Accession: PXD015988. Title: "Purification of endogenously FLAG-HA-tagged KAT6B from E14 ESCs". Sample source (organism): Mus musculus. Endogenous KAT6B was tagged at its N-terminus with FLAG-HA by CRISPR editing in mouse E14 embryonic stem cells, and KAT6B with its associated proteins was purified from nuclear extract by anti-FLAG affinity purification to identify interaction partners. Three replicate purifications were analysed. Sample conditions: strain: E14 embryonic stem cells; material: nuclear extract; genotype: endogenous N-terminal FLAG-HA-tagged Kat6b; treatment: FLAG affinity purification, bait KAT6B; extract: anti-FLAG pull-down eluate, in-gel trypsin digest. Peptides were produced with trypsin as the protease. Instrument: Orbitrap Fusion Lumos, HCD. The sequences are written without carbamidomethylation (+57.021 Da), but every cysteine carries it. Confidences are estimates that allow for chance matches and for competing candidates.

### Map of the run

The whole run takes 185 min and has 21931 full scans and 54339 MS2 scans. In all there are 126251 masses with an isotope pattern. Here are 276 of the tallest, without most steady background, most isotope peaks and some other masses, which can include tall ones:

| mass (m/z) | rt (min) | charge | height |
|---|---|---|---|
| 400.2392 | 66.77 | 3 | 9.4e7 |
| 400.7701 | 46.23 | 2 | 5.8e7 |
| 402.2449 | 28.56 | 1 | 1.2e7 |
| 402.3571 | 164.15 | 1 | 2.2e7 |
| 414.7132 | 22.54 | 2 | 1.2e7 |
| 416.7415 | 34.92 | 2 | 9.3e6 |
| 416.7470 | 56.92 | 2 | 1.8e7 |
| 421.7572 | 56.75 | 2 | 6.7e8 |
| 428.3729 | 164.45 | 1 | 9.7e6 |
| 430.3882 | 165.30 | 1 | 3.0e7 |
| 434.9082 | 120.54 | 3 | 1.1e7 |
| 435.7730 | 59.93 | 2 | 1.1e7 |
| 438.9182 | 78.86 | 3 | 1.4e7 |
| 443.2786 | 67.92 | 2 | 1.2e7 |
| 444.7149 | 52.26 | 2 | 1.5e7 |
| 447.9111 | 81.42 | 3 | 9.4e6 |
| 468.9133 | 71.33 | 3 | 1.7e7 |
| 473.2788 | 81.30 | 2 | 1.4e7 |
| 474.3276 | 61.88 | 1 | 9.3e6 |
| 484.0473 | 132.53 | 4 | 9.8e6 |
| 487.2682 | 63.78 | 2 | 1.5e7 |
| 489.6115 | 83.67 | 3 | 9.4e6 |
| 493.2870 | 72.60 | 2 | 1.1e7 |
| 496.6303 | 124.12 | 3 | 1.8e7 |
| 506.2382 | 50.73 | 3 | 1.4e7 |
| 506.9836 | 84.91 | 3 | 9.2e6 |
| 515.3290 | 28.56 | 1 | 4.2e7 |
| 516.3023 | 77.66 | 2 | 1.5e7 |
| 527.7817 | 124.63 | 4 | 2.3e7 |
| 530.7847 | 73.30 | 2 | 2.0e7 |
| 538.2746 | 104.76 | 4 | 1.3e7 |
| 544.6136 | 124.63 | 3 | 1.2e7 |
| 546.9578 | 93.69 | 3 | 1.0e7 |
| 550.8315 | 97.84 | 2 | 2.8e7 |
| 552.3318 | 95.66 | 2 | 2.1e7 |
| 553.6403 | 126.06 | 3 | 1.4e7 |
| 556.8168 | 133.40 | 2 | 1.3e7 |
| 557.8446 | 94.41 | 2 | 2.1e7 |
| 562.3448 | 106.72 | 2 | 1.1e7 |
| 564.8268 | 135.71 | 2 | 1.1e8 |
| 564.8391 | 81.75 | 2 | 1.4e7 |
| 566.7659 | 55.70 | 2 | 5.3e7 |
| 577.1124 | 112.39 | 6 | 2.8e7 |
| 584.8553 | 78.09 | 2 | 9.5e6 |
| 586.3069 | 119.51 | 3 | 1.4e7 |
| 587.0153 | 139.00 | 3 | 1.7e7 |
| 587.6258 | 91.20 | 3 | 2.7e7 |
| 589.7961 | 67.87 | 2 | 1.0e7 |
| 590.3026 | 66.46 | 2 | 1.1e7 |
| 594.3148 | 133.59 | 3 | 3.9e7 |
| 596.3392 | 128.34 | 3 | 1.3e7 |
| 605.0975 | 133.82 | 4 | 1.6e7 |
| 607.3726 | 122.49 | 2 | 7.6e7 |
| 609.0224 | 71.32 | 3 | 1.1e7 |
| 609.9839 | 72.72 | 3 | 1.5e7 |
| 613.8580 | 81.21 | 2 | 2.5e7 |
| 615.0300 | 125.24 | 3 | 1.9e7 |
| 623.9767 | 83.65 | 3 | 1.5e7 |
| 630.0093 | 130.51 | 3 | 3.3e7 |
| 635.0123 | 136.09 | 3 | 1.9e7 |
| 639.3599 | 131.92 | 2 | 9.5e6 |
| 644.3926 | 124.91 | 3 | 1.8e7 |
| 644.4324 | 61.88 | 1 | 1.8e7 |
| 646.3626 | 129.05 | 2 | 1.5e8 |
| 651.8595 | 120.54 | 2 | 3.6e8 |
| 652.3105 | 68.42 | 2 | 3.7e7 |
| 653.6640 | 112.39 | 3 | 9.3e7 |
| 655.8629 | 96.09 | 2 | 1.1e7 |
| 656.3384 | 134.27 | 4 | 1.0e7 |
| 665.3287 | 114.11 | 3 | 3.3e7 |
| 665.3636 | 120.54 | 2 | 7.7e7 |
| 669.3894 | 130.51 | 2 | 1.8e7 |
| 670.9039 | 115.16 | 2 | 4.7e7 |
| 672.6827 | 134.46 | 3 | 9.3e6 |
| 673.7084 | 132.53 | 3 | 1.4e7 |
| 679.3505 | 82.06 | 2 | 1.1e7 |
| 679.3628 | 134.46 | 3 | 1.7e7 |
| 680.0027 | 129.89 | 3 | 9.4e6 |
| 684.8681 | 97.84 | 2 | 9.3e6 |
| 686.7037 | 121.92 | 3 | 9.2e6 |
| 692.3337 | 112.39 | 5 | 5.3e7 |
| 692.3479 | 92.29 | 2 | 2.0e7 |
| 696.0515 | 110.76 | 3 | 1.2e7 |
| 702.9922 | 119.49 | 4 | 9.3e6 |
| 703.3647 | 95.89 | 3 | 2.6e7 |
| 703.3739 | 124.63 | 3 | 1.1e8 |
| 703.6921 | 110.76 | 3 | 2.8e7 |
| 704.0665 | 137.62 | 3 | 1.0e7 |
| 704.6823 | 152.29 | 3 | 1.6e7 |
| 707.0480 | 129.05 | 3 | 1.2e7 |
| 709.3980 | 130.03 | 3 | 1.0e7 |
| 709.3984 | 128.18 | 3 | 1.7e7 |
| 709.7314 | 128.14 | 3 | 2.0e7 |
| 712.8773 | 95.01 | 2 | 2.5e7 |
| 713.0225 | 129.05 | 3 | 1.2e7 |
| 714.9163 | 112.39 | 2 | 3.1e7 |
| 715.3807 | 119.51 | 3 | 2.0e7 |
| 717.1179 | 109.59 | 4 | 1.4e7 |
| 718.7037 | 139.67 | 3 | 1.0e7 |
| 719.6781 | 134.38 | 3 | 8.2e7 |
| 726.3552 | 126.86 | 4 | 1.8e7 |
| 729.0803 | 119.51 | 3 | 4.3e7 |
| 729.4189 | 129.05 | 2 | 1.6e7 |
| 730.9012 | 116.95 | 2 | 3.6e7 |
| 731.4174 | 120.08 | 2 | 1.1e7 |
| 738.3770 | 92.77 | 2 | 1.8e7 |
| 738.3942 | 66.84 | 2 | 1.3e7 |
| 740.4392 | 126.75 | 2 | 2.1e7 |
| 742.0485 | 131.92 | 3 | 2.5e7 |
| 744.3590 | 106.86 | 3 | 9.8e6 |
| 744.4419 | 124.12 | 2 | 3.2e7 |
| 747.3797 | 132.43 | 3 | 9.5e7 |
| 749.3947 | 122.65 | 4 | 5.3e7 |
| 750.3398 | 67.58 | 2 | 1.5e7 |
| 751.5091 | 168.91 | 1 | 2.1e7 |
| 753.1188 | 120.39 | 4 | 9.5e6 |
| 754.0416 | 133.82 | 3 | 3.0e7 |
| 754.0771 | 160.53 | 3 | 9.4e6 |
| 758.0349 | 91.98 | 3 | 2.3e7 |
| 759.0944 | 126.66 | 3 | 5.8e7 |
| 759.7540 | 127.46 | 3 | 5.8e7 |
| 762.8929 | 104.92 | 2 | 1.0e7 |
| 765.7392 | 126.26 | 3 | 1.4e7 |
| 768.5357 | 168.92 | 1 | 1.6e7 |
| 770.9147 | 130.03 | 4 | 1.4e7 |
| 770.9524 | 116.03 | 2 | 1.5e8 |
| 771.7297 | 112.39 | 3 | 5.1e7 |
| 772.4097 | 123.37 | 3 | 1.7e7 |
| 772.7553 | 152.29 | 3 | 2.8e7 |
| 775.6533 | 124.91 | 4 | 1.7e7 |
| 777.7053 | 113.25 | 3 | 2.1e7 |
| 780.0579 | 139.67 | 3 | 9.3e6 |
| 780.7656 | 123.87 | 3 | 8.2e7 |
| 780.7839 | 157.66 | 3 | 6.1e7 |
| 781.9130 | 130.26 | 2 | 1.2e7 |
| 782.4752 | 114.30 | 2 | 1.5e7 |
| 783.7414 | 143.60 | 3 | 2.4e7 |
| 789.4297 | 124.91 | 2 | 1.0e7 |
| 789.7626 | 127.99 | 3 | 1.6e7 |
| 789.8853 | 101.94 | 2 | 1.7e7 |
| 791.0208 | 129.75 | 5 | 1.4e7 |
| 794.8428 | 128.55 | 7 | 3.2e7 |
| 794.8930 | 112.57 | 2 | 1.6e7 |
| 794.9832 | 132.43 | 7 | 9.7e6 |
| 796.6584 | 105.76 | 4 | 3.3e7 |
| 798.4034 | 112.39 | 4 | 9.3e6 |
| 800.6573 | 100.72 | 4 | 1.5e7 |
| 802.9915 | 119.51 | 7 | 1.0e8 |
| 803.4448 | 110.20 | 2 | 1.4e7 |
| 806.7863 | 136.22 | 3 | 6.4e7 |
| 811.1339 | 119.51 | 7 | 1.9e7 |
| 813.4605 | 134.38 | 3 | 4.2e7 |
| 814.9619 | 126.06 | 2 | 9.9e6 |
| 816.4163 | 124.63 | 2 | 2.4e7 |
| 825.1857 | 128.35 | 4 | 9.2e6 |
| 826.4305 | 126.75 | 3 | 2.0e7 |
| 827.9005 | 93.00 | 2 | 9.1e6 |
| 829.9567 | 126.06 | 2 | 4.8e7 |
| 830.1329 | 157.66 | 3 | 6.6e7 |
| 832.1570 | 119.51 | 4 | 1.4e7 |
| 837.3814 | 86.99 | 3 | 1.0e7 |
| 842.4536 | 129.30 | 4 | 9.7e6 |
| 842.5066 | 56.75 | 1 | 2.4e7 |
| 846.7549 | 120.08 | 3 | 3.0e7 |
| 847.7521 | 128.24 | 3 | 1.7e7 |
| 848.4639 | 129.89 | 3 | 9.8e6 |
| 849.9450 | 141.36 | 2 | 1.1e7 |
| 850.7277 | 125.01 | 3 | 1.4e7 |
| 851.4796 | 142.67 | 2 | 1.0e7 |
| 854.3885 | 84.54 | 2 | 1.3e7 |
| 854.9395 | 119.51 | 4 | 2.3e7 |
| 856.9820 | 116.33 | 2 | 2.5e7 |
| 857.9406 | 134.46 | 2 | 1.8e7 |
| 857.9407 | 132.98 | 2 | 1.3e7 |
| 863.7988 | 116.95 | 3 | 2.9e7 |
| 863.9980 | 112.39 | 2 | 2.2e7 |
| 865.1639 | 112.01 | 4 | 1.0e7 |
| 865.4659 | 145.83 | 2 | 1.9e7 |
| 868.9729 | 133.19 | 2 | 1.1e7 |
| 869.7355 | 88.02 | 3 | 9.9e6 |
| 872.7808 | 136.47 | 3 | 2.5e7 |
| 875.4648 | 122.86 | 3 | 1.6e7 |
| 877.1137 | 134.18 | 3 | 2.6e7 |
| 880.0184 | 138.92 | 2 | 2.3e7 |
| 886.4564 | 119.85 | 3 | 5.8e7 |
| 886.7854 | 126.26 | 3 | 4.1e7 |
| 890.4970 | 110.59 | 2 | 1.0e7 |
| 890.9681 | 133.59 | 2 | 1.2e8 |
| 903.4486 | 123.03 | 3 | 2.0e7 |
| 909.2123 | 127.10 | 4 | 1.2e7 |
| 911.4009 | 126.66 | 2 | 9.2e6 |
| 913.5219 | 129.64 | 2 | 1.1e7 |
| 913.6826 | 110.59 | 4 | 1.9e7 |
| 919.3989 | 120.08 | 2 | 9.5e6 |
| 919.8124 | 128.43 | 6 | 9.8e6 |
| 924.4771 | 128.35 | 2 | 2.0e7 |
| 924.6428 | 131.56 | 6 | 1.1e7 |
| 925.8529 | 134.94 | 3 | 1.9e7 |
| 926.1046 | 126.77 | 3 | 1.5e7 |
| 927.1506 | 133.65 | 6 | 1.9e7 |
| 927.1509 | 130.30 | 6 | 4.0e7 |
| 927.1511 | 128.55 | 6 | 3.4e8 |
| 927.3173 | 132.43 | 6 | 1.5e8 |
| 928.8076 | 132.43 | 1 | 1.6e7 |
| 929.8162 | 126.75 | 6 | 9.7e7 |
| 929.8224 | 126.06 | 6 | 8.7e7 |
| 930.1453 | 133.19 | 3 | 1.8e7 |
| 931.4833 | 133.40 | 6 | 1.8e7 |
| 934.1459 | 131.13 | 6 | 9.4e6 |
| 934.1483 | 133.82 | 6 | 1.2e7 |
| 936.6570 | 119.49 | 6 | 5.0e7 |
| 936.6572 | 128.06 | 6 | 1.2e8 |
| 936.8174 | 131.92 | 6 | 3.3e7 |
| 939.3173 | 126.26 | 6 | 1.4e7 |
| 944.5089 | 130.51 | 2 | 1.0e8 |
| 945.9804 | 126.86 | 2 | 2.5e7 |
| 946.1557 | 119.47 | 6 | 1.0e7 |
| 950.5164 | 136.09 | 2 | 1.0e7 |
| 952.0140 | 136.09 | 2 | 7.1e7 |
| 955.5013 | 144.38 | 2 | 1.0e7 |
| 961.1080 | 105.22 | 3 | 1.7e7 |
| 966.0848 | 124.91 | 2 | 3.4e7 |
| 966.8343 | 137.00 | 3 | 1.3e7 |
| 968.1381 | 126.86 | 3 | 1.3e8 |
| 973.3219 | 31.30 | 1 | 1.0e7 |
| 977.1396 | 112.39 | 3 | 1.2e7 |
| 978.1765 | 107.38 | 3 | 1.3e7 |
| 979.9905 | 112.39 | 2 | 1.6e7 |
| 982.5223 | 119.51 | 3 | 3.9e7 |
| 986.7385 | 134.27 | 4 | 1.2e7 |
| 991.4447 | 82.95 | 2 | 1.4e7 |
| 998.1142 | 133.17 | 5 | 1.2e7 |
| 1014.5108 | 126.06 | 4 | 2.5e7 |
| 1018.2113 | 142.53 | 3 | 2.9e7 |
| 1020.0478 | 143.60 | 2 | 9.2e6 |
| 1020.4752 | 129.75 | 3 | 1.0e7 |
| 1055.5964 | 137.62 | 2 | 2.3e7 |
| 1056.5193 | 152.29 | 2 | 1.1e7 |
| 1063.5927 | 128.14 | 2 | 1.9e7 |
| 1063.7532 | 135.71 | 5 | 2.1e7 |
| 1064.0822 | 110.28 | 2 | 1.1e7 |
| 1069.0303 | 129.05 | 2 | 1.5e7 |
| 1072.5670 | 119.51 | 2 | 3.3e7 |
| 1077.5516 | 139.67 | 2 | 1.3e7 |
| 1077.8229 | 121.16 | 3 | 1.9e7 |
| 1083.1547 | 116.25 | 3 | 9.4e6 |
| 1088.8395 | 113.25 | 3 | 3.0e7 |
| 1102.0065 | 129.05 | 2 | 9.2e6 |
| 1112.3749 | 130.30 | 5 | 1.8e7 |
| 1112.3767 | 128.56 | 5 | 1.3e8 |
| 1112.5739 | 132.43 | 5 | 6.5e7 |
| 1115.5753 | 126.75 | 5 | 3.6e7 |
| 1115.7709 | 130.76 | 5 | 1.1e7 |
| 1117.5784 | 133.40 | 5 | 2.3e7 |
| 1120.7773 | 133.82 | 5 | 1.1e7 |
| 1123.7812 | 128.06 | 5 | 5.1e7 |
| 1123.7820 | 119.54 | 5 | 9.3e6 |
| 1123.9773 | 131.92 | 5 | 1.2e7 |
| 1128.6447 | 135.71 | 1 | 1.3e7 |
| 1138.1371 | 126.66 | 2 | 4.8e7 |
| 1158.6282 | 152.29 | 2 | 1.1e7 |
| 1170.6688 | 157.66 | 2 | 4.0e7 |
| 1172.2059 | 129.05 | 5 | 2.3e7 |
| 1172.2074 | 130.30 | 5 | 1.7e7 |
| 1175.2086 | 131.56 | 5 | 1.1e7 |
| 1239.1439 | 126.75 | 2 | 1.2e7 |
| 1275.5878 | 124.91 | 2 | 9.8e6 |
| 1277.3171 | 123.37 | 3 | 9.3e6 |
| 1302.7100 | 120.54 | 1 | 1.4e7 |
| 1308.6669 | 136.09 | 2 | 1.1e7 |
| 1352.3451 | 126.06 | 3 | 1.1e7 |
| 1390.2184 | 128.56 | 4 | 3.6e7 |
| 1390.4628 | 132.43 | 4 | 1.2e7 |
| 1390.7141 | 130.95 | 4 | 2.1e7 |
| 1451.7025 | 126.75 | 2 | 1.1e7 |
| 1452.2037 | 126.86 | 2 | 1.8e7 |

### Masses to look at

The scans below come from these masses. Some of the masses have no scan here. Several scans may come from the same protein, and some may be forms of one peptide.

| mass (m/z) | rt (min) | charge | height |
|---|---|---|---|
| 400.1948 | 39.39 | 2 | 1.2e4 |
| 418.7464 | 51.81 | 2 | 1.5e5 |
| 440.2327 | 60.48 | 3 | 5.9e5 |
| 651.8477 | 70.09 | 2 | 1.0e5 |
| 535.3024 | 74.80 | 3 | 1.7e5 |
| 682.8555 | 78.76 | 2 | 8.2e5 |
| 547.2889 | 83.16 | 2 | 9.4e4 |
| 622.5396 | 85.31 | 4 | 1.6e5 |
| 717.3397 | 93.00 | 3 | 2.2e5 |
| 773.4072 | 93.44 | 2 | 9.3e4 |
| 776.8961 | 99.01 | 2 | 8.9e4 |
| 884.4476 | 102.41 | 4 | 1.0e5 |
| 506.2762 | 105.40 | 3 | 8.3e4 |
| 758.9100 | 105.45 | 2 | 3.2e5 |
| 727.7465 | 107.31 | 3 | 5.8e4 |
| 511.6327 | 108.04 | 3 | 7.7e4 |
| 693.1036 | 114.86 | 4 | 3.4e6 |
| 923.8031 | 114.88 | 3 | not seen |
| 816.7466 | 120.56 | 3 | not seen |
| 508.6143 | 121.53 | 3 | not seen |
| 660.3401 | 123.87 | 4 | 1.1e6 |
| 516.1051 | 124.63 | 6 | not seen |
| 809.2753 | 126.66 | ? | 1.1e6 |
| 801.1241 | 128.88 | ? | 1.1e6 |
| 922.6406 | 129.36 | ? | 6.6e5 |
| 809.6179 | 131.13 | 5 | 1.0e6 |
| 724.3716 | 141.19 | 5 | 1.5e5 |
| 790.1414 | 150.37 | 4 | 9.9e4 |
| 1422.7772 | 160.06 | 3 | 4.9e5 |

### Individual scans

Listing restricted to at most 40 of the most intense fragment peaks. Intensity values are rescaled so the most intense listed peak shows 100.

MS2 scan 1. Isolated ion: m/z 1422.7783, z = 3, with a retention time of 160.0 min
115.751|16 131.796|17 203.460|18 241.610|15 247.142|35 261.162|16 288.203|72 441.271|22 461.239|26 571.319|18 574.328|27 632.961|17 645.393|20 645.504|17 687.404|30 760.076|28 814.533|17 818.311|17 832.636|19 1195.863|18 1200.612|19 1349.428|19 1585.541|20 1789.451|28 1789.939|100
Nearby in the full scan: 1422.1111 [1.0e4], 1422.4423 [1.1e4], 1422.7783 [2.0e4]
First choice: VFVDLLPAAQCTQFINQLLGVVPLSTPTEDKLALPADIR isolated at M+3 [outside chance, 30%]; else VFVDLLPAAQCTQFIN(+0.98)QLLGVVPLSTPTEDKLALPADIR isolated at M+2 [outside chance, 15%]
The extra dalton could be deamidation or an isotope peak.
Marked peaks, assuming the first:
247.14 b2
288.20 y2
441.27 int VDLL
461.24 b4
571.32 y5
574.33 b5
687.40 b6

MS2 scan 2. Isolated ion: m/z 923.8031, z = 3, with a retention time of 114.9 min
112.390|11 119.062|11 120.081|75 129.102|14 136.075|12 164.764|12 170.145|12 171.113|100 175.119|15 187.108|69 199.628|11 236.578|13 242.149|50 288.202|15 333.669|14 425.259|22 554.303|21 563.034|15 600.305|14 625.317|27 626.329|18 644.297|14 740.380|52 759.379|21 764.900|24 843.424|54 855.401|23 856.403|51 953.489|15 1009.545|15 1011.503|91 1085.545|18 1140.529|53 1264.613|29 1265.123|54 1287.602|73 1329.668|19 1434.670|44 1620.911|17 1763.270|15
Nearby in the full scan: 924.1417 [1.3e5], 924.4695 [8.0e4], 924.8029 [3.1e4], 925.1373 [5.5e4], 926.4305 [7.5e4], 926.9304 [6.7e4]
First choice: IGAPGVEEIKNNLFFEGVDWEHIR [secure, 99%]
Marked peaks:
120.08 immonium F
171.11 b2
175.12 y1
242.15 b3
288.20 y2
425.26 y3
554.30 y4
625.32 int PGVEEI
644.30 y10++
740.38 y5
843.42 y21+++
855.40 y6
1011.50 y8
1140.53 y9
1264.61 y21++
1265.12 y21++ 13C
1287.60 y10
1434.67 y11

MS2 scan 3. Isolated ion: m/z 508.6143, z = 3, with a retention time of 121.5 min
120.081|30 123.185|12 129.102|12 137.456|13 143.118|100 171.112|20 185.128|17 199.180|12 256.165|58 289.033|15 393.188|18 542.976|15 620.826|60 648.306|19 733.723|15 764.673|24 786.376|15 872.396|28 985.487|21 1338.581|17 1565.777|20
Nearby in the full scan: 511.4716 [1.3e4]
First choice: GLLAALLSHWEASR [probable, 90%]
Marked peaks:
143.12 a2
171.11 b2
185.13 int LA
256.17 int LAA
393.19 y6++
620.83 y11++
648.31 y5
872.40 y7
985.49 y8

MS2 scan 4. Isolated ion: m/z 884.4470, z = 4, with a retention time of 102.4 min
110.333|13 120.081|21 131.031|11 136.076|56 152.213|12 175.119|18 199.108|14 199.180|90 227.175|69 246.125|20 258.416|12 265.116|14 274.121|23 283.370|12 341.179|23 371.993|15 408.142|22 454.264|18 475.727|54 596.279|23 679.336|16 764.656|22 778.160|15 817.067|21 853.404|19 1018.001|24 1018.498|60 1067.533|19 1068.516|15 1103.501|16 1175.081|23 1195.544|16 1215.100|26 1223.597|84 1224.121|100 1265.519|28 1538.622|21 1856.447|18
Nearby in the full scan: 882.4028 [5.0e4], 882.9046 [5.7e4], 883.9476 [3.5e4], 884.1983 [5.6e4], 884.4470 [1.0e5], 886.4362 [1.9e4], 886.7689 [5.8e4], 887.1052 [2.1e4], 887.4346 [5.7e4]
First choice: LLYEDPTAALPTNVTVTRPGVEASSPPWEEHR isolated at M+2 [probable, 90%]
Marked peaks:
136.08 immonium Y
175.12 y1
199.11 int PT
199.18 a2
227.18 b2
341.18 int PTAA
408.14 int YED
454.26 int PTAAL
475.73 y7++
1018.00 y18++
1018.50 y18++ 13C
1067.53 y19++
1175.08 y21++
1195.54 y10
1215.10 y22-NH3++
1223.60 y22++

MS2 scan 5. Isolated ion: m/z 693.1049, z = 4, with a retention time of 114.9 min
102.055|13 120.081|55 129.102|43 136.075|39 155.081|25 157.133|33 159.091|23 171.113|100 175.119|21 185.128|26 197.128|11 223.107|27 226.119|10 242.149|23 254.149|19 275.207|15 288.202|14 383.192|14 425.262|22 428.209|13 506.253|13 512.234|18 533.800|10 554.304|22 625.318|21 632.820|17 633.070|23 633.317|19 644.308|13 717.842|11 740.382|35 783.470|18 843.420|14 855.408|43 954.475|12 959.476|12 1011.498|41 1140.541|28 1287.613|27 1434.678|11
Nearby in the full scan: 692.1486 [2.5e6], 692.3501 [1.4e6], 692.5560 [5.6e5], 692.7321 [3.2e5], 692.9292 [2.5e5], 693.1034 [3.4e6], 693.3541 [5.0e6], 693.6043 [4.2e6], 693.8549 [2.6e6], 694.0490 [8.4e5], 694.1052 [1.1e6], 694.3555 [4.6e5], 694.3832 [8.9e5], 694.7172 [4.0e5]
Same neutral mass as scan 2, in a different charge state and at about the same time. The peaks in common include that scan's y5, y6, y8, y9, y10, y10++, y11 and y21+++.
First choice: IGAPGVEEIKNNLFFEGVDWEHIR [secure, 99%]
Marked peaks:
102.06 immonium E
120.08 immonium F
155.08 int PG
159.09 immonium W
171.11 b2
175.12 y1
226.12 int GAP
242.15 b3
254.15 int PGV
288.20 y2
383.19 int PGVE
425.26 y3
428.21 y6++
506.25 y8++
512.23 int PGVEE
554.30 y4
625.32 int PGVEEI
632.82 y21++++
633.07 y21++++ 13C
633.32 y21++++ 13C2
644.31 y10++
717.84 y11++
740.38 y5
843.42 y21+++
855.41 y6
954.48 y7
1011.50 y8
1140.54 y9
1287.61 y10
1434.68 y11

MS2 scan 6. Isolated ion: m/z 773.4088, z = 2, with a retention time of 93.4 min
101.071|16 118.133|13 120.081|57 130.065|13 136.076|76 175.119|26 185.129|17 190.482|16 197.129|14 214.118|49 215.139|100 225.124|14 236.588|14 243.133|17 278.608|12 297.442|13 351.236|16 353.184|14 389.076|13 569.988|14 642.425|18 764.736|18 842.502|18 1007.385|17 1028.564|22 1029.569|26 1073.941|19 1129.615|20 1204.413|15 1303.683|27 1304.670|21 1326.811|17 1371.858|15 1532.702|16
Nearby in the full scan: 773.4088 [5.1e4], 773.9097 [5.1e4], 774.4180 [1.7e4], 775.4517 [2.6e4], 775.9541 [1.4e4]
First choice: EISSTGEEALALAVR [probable, 90%]
Marked peaks:
175.12 y1
215.14 a2
225.12 b2-H2O
243.13 b2
642.43 y6
842.50 y8
1028.56 y10
1029.57 y10 13C
1129.62 y11
1303.68 y13

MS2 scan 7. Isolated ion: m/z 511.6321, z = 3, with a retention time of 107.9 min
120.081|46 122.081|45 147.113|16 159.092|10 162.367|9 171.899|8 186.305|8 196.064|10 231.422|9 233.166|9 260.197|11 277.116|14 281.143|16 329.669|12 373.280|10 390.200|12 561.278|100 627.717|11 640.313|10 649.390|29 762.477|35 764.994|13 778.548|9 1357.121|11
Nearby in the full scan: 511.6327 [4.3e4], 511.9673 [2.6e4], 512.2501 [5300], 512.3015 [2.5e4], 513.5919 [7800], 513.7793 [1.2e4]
First choice: FREQPLLFELLK [secure, 99%]
Marked peaks:
120.08 immonium F
147.11 y1
260.20 y2
277.12 int FE
281.14 b4++
329.67 b5++
373.28 y3
390.20 int LFE
561.28 b4
649.39 y5
762.48 y6

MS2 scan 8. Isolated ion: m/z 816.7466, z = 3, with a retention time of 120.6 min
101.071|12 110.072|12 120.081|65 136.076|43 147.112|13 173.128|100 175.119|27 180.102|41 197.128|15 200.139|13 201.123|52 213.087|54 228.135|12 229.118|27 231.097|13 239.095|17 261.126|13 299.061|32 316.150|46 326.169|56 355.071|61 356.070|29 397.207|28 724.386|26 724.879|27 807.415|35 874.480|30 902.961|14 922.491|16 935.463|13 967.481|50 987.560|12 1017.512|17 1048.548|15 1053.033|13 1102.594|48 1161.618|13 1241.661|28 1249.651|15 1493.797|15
First choice: ETLAVEEEVAQSLLELKECTR isolated at M+1 [probable, 85%]
Marked peaks:
101.07 immonium Q
175.12 y1
213.09 b2-H2O
231.10 b2
326.17 b3-H2O
397.21 b4-H2O
724.39 y12++
902.96 y15++
935.46 y7
967.48 y16++
1048.55 y8

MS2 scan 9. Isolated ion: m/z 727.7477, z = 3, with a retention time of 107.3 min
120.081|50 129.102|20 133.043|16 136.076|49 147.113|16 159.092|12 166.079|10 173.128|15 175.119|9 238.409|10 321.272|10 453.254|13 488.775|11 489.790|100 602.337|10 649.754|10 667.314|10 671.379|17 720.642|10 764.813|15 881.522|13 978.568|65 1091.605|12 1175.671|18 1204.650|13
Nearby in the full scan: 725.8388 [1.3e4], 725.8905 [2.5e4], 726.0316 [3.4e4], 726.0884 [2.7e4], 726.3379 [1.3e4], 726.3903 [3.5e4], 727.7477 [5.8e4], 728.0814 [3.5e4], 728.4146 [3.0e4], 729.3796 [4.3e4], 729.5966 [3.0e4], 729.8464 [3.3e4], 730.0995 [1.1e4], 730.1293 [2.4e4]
First choice: RPPPWSLAAQVPPLPTLQGR [probable, 90%]
Marked peaks:
159.09 immonium W
175.12 y1
453.25 b8++
488.78 b9++
489.79 y9++
602.34 b11++
671.38 y6
881.52 y8
978.57 y9

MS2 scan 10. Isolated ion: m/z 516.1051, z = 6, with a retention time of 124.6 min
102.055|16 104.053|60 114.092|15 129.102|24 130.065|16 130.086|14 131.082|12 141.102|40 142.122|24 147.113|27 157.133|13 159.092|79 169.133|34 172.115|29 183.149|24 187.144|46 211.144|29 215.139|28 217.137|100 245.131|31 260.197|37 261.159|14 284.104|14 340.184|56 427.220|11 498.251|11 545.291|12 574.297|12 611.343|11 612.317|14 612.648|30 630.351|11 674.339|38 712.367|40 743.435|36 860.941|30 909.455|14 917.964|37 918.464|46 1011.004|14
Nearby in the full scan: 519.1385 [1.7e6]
First choice: ITPLESALMIWNSIEKEHDKLHDEIK isolated at M+2 [probable, 90%]
Marked peaks:
102.06 immonium E
104.05 immonium M
129.10 y1-H2O
130.09 y1-NH3
147.11 y1
159.09 immonium W
183.15 int PL-CO
187.14 a2
211.14 int PL
215.14 b2
217.14 int LM-CO
245.13 int LM
260.20 y2
340.18 int PLE
427.22 int PLES
498.25 int PLESA
545.29 y13+++
574.30 y14+++
611.34 int PLESAL
612.32 y15+++
612.65 y15+++ 13C
674.34 y16+++
860.94 y14++
909.46 y15-NH3++
917.96 y15++
918.46 y15++ 13C
1011.00 y16++

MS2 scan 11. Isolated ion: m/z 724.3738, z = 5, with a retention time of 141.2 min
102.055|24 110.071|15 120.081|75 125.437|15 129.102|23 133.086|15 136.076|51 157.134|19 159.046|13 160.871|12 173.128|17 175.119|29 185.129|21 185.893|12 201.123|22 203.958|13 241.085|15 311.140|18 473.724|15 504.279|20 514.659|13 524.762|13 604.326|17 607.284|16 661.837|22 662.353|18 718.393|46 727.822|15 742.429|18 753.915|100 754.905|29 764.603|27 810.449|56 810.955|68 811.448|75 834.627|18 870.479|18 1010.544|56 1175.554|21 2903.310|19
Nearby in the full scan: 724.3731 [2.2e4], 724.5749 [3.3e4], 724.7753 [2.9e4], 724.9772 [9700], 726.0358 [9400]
First choice: KDTLTEEETQFYIAETVLAIDSIHQLGFIHR [probable, 90%]
Marked peaks:
102.06 immonium E
110.07 immonium H
120.08 immonium F
136.08 immonium Y
157.13 int IA-CO
173.13 int TV-CO
175.12 y1
185.13 int IA
201.12 int TV
311.14 int FY
473.72 b8++
504.28 y8++
604.33 y10++
718.39 y12++
742.43 y6
753.92 y13++
810.45 y14++
810.96 y14++ 13C
870.48 y7
1010.54 y18++
1175.55 b10

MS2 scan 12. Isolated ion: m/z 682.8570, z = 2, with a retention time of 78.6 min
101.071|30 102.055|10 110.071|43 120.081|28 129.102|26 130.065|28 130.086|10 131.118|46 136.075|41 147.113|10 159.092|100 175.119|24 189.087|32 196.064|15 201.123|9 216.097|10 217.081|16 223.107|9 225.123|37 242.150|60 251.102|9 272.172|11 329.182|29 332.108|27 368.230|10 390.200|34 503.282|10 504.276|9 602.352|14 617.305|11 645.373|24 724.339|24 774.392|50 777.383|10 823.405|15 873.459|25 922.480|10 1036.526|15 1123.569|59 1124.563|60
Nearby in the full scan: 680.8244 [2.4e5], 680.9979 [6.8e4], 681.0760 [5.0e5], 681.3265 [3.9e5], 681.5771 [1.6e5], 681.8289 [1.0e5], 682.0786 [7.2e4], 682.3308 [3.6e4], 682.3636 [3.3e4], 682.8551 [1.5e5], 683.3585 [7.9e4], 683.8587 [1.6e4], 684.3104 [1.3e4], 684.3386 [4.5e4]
First choice: IQSYVGDVLNEK [secure, 99%]
Marked peaks:
101.07 immonium Q
102.06 immonium E
129.10 y1-H2O
130.09 y1-NH3
136.08 immonium Y
147.11 y1
225.12 b2-NH3
242.15 b2
329.18 b3
390.20 y3
503.28 y4
602.35 y5
617.31 y11-H2O++
774.39 y7
873.46 y8
1036.53 y9
1123.57 y10
1124.56 y10 13C

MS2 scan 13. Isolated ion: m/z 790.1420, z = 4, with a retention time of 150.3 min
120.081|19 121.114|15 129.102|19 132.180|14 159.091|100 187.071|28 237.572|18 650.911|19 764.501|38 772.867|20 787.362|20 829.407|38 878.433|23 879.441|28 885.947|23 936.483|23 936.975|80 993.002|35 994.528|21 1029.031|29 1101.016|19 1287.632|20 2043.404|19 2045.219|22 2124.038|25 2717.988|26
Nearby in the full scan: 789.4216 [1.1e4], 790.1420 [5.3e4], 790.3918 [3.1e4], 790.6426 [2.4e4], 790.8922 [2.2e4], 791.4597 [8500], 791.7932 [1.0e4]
First choice: EAGEETAVWQALTLLEEGLTHSPSNAQFK isolated at M+1 [probable, 90%]
Marked peaks:
120.08 immonium F
129.10 y1-H2O
159.09 immonium W
187.07 int GE
772.87 y14++
787.36 b8
829.41 y15++
878.43 y8
879.44 y8 13C
885.95 y16++
936.48 y17++
993.00 y18++
2124.04 b20-H2O

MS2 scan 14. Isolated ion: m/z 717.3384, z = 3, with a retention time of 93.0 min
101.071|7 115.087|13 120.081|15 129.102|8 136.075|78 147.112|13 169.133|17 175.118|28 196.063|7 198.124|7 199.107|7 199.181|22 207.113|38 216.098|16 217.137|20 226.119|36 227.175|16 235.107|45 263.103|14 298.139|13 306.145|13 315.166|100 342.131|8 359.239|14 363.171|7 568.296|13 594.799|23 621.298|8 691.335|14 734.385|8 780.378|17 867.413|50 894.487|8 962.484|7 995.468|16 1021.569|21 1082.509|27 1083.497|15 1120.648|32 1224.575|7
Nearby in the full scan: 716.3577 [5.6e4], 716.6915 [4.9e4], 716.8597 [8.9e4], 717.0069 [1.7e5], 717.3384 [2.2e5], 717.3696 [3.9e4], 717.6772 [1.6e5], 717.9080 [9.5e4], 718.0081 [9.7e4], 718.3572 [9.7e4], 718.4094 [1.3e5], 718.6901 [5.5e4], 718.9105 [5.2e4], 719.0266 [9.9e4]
First choice: YAASLGQYAAASQSCNFALR isolated at M+1 [probable, 95%]
Marked peaks:
101.07 immonium Q
120.08 immonium F
136.08 immonium Y
175.12 y1
207.11 a2
216.10 int SQ
235.11 b2
306.15 b3
359.24 y3
691.34 b7
780.38 y6
867.41 y7
995.47 y8
1082.51 y9
1224.58 y11

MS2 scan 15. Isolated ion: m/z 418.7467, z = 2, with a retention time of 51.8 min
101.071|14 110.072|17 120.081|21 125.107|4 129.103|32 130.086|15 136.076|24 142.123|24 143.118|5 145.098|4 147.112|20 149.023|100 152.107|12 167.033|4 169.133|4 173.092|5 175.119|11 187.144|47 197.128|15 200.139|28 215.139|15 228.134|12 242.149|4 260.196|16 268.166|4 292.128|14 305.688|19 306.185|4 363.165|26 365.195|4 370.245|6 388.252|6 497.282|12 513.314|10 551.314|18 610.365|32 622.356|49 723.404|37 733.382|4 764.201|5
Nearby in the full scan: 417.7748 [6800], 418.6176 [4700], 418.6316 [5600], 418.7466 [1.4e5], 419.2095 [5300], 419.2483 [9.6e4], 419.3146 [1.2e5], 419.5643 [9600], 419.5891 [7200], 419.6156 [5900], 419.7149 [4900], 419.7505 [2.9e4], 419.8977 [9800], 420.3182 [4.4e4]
First choice: LTAYQLK [secure, 99%]
Marked peaks:
101.07 immonium Q
129.10 y1-H2O
130.09 y1-NH3
136.08 immonium Y
147.11 y1
187.14 a2
197.13 b2-H2O
215.14 b2
260.20 y2
268.17 b3-H2O
363.17 int AYQ
370.25 y3-H2O
388.25 y3
551.31 y4
622.36 y5
723.40 y6

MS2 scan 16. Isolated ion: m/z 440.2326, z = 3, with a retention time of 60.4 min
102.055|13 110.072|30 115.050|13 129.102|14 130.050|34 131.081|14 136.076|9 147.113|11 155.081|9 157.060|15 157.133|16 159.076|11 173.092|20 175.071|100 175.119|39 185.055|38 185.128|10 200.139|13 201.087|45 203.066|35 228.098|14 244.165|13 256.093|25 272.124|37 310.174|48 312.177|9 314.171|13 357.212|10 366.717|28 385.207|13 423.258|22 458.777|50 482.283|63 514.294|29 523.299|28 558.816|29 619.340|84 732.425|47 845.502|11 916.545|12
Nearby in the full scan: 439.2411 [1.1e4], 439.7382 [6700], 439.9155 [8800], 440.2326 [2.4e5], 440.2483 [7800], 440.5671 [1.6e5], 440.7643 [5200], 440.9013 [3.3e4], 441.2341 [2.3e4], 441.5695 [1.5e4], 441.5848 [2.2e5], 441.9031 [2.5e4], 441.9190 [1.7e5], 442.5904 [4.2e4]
First choice: DSAEAIIHGLHR [secure, 99%]
Marked peaks:
102.06 immonium E
110.07 immonium H
131.08 int SA-CO
157.13 int AI-CO
159.08 int SA
173.09 int AE-CO
175.07 a2
175.12 y1
185.06 b2-H2O
185.13 int AI
201.09 int AE
203.07 b2
256.09 b3-H2O
272.12 int AEA
310.17 y5++
312.18 y2
314.17 int EAI
366.72 y6++
385.21 int AEAI
423.26 y7++
458.78 y8++
482.28 y4
514.29 y9-H2O++
523.30 y9++
558.82 y10++
619.34 y5
732.43 y6
845.50 y7
916.55 y8

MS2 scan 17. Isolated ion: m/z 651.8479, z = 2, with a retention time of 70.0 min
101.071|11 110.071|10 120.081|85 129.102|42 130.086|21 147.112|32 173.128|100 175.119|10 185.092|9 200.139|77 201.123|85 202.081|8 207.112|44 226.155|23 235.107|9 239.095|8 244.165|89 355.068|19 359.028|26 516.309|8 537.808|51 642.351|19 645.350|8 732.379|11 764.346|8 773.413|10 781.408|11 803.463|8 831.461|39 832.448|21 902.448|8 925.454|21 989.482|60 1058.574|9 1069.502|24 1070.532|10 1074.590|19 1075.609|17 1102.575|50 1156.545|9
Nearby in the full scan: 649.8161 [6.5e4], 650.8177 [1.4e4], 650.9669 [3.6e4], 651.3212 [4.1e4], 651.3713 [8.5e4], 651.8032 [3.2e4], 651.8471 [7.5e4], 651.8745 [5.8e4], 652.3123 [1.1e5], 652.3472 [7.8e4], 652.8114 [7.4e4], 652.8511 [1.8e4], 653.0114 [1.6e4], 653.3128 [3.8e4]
First choice: TVISEQEVLER [secure, 99%]
Marked peaks:
101.07 immonium Q
173.13 a2
175.12 y1
201.12 b2
516.31 y4
645.35 y5
773.41 y6
902.45 y7
989.48 y8
1102.58 y9

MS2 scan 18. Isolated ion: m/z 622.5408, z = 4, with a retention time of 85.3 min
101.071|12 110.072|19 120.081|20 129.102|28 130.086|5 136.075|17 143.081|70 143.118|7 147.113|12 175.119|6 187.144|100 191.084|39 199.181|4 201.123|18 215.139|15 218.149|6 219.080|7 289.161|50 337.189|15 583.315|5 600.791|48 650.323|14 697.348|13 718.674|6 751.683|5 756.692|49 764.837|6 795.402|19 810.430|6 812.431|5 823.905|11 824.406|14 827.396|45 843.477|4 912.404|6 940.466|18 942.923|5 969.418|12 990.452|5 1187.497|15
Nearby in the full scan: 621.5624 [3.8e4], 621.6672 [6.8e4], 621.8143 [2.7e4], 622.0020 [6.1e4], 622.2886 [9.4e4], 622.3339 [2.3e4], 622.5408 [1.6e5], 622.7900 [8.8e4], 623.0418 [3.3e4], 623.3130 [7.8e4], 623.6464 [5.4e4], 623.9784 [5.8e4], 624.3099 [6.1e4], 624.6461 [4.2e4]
First choice: SMNLRPEEDDVPWEDLRDNR isolated at M+1 [probable, 90%]
Marked peaks:
175.12 y1
191.08 a2
219.08 b2
289.16 y2
337.19 y5++
600.79 y9++
650.32 y10++
718.67 y17+++
756.69 y18+++
942.92 y15++
1187.50 b10

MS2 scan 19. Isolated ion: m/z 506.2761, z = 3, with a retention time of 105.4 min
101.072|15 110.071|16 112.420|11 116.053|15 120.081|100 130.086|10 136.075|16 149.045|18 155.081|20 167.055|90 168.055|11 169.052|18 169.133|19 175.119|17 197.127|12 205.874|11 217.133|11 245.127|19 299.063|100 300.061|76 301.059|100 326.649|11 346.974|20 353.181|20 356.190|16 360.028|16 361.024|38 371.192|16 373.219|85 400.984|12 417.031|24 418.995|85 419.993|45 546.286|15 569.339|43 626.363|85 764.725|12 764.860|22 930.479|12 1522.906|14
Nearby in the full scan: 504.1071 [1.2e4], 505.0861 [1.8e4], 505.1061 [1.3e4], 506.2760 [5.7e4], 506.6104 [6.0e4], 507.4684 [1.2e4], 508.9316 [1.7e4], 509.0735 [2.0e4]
First choice: EIQYPFLGPVPTR [probable, 90%]
Marked peaks:
101.07 immonium Q
120.08 immonium F
136.08 immonium Y
175.12 y1
353.18 b3-H2O
356.19 y3-NH3
371.19 b3
373.22 y3
569.34 y5
626.36 y6
930.48 b8-H2O

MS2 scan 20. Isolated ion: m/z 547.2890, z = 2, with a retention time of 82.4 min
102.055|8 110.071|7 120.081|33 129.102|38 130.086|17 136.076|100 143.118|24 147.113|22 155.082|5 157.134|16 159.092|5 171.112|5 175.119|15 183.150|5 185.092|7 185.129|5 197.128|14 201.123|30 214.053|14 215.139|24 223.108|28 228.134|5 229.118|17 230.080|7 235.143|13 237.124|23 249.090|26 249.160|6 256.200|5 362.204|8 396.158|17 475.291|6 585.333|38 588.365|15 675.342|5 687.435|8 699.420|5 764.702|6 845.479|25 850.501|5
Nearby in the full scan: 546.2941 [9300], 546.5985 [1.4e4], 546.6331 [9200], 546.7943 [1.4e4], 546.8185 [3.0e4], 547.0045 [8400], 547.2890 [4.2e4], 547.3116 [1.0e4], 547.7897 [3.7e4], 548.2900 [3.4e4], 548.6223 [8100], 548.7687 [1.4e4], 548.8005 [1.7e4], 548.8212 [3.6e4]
First choice: TM(+15.99)FLPLAER [secure, 99%]
Marked peaks:
102.06 immonium E
120.08 immonium F
175.12 y1
185.09 b2-CH4SO
249.09 b2
396.16 b3
585.33 y5
845.48 y7

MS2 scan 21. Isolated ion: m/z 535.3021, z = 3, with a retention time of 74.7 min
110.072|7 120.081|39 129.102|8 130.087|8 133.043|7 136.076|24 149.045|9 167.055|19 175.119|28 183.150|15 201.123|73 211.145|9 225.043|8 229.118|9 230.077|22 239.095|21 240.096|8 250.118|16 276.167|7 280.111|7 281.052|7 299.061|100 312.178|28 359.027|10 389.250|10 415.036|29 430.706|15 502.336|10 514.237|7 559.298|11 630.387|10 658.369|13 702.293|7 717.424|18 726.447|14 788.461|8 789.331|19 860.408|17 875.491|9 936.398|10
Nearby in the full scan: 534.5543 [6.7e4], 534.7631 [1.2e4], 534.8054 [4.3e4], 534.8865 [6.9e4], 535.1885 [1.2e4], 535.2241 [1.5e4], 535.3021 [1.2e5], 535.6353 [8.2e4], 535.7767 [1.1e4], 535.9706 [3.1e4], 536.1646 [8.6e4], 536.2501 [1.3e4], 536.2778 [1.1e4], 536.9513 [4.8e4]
First choice: LHGPPGVASASQLLTR [secure, 99%]
Marked peaks:
110.07 immonium H
175.12 y1
276.17 y2
389.25 y3
502.34 y4
559.30 b6
630.39 y5
658.37 b7
717.42 y6
788.46 y7
875.49 y8

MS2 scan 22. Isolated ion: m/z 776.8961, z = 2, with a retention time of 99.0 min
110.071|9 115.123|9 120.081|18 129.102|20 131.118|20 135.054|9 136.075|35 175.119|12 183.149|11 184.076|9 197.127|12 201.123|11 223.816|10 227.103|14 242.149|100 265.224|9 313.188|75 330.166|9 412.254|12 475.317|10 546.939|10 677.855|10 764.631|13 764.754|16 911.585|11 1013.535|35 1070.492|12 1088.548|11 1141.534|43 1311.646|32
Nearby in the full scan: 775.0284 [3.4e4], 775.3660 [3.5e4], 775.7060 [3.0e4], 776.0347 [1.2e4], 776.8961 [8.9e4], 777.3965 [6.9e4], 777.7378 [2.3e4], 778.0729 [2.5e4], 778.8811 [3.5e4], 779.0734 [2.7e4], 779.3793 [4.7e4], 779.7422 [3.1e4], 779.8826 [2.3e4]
First choice: IQAVAVCMEIGSFK [probable, 90%]
Marked peaks:
120.08 immonium F
129.10 y1-H2O
242.15 b2
313.19 b3
412.25 b4
1070.49 y9
1141.53 y10
1311.65 y12

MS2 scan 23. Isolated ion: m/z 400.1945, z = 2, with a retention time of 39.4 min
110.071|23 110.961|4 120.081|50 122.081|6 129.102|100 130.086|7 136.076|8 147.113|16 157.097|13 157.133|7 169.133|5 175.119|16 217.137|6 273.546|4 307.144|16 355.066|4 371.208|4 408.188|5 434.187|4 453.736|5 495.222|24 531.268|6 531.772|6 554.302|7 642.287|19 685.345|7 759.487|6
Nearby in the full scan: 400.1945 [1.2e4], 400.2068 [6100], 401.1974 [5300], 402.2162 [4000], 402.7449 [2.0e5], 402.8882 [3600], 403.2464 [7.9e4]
First choice: GVFSTCK isolated at M+1 [secure, 99%]
Marked peaks:
120.08 immonium F
129.10 a2
130.09 y1-NH3
147.11 y1
157.10 b2
307.14 y2
408.19 y3
495.22 y4
642.29 y5

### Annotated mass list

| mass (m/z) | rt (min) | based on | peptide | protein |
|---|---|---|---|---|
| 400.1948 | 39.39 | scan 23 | GVFSTCK isolated at M+1 | Naa25 |
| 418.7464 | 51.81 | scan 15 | LTAYQLK | Terf1 |
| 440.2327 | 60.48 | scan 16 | DSAEAIIHGLHR | Terf1 |
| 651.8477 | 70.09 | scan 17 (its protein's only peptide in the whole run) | TVISEQEVLER | Cenpo (rests on one peptide) |
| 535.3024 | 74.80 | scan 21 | LHGPPGVASASQLLTR | Ints5 |
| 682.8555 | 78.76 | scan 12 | IQSYVGDVLNEK | a variant or close relative of Terf1 |
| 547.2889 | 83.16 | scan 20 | TM(+15.99)FLPLAER | Naa25 |
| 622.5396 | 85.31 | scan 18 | SMNLRPEEDDVPWEDLRDNR isolated at M+1 | Naa25 |
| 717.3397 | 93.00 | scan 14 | YAASLGQYAAASQSCNFALR isolated at M+1 | Naa25 |
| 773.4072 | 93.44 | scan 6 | EISSTGEEALALAVR | Nol6 |
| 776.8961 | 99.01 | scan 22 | IQAVAVCMEIGSFK | Terf1 |
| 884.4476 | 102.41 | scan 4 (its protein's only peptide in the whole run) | LLYEDPTAALPTNVTVTRPGVEASSPPWEEHR isolated at M+2 | Cenpo (rests on one peptide) |
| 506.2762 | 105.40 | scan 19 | EIQYPFLGPVPTR | Naa25 |
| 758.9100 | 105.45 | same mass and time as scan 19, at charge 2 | EIQYPFLGPVPTR | Naa25 |
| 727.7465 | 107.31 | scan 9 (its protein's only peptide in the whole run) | RPPPWSLAAQVPPLPTLQGR | Mtnap1 (rests on one peptide) |
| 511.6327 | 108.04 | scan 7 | FREQPLLFELLK | Ints5 |
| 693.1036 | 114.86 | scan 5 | IGAPGVEEIKNNLFFEGVDWEHIR | Stk38 |
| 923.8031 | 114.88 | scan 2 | IGAPGVEEIKNNLFFEGVDWEHIR | Stk38 |
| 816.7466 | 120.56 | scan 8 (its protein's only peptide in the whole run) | ETLAVEEEVAQSLLELKECTR isolated at M+1 | Spc24 (rests on one peptide) |
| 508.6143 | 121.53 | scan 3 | GLLAALLSHWEASR | Ints5 |
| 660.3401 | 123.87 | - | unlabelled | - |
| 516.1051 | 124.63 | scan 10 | ITPLESALMIWNSIEKEHDKLHDEIK isolated at M+2 | Terf1 |
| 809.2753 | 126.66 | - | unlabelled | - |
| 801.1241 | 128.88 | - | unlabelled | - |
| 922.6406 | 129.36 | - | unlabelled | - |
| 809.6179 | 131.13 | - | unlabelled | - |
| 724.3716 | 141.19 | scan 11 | KDTLTEEETQFYIAETVLAIDSIHQLGFIHR | Stk38 |
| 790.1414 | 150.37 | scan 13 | EAGEETAVWQALTLLEEGLTHSPSNAQFK isolated at M+1 | Naa25 |
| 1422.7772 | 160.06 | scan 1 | VFVDLLPAAQCTQFINQLLGVVPLSTPTEDKLALPADIR isolated at M+3 (only a guess) | Naa25, if the peptide is right |

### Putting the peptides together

- Scans 2, 5 and 11: 2 peptides of Serine/threonine-protein kinase 38 (Stk38, Q91VJ4). These scans cover residues 181-211 and 368-391 of its 465 residues.
- Scans 3, 7 and 21: 3 peptides of Integrator complex subunit 5 (Ints5, Q8CHT3). These scans cover residues 660-675, 850-861 and 879-892 of its 1018 residues.
- Scans 4 and 17: 2 peptides of Centromere protein O (Cenpo, Q8K015). These scans cover residues 84-94 and 235-266 of its 298 residues.
- Scans 10, 12, 15, 16 and 22: 5 peptides of Telomeric repeat-binding factor 1 (Terf1, P70371) or of its close relatives.
- Scans 13, 14, 18, 19, 20 and 23: 6 peptides of N-alpha-acetyltransferase 25, NatB auxiliary subunit (Naa25, Q8BWZ3). These scans cover residues 171-179, 481-509, 549-568, 637-656, 748-760 and 814-820 of its 972 residues. Scan 1 may belong here too.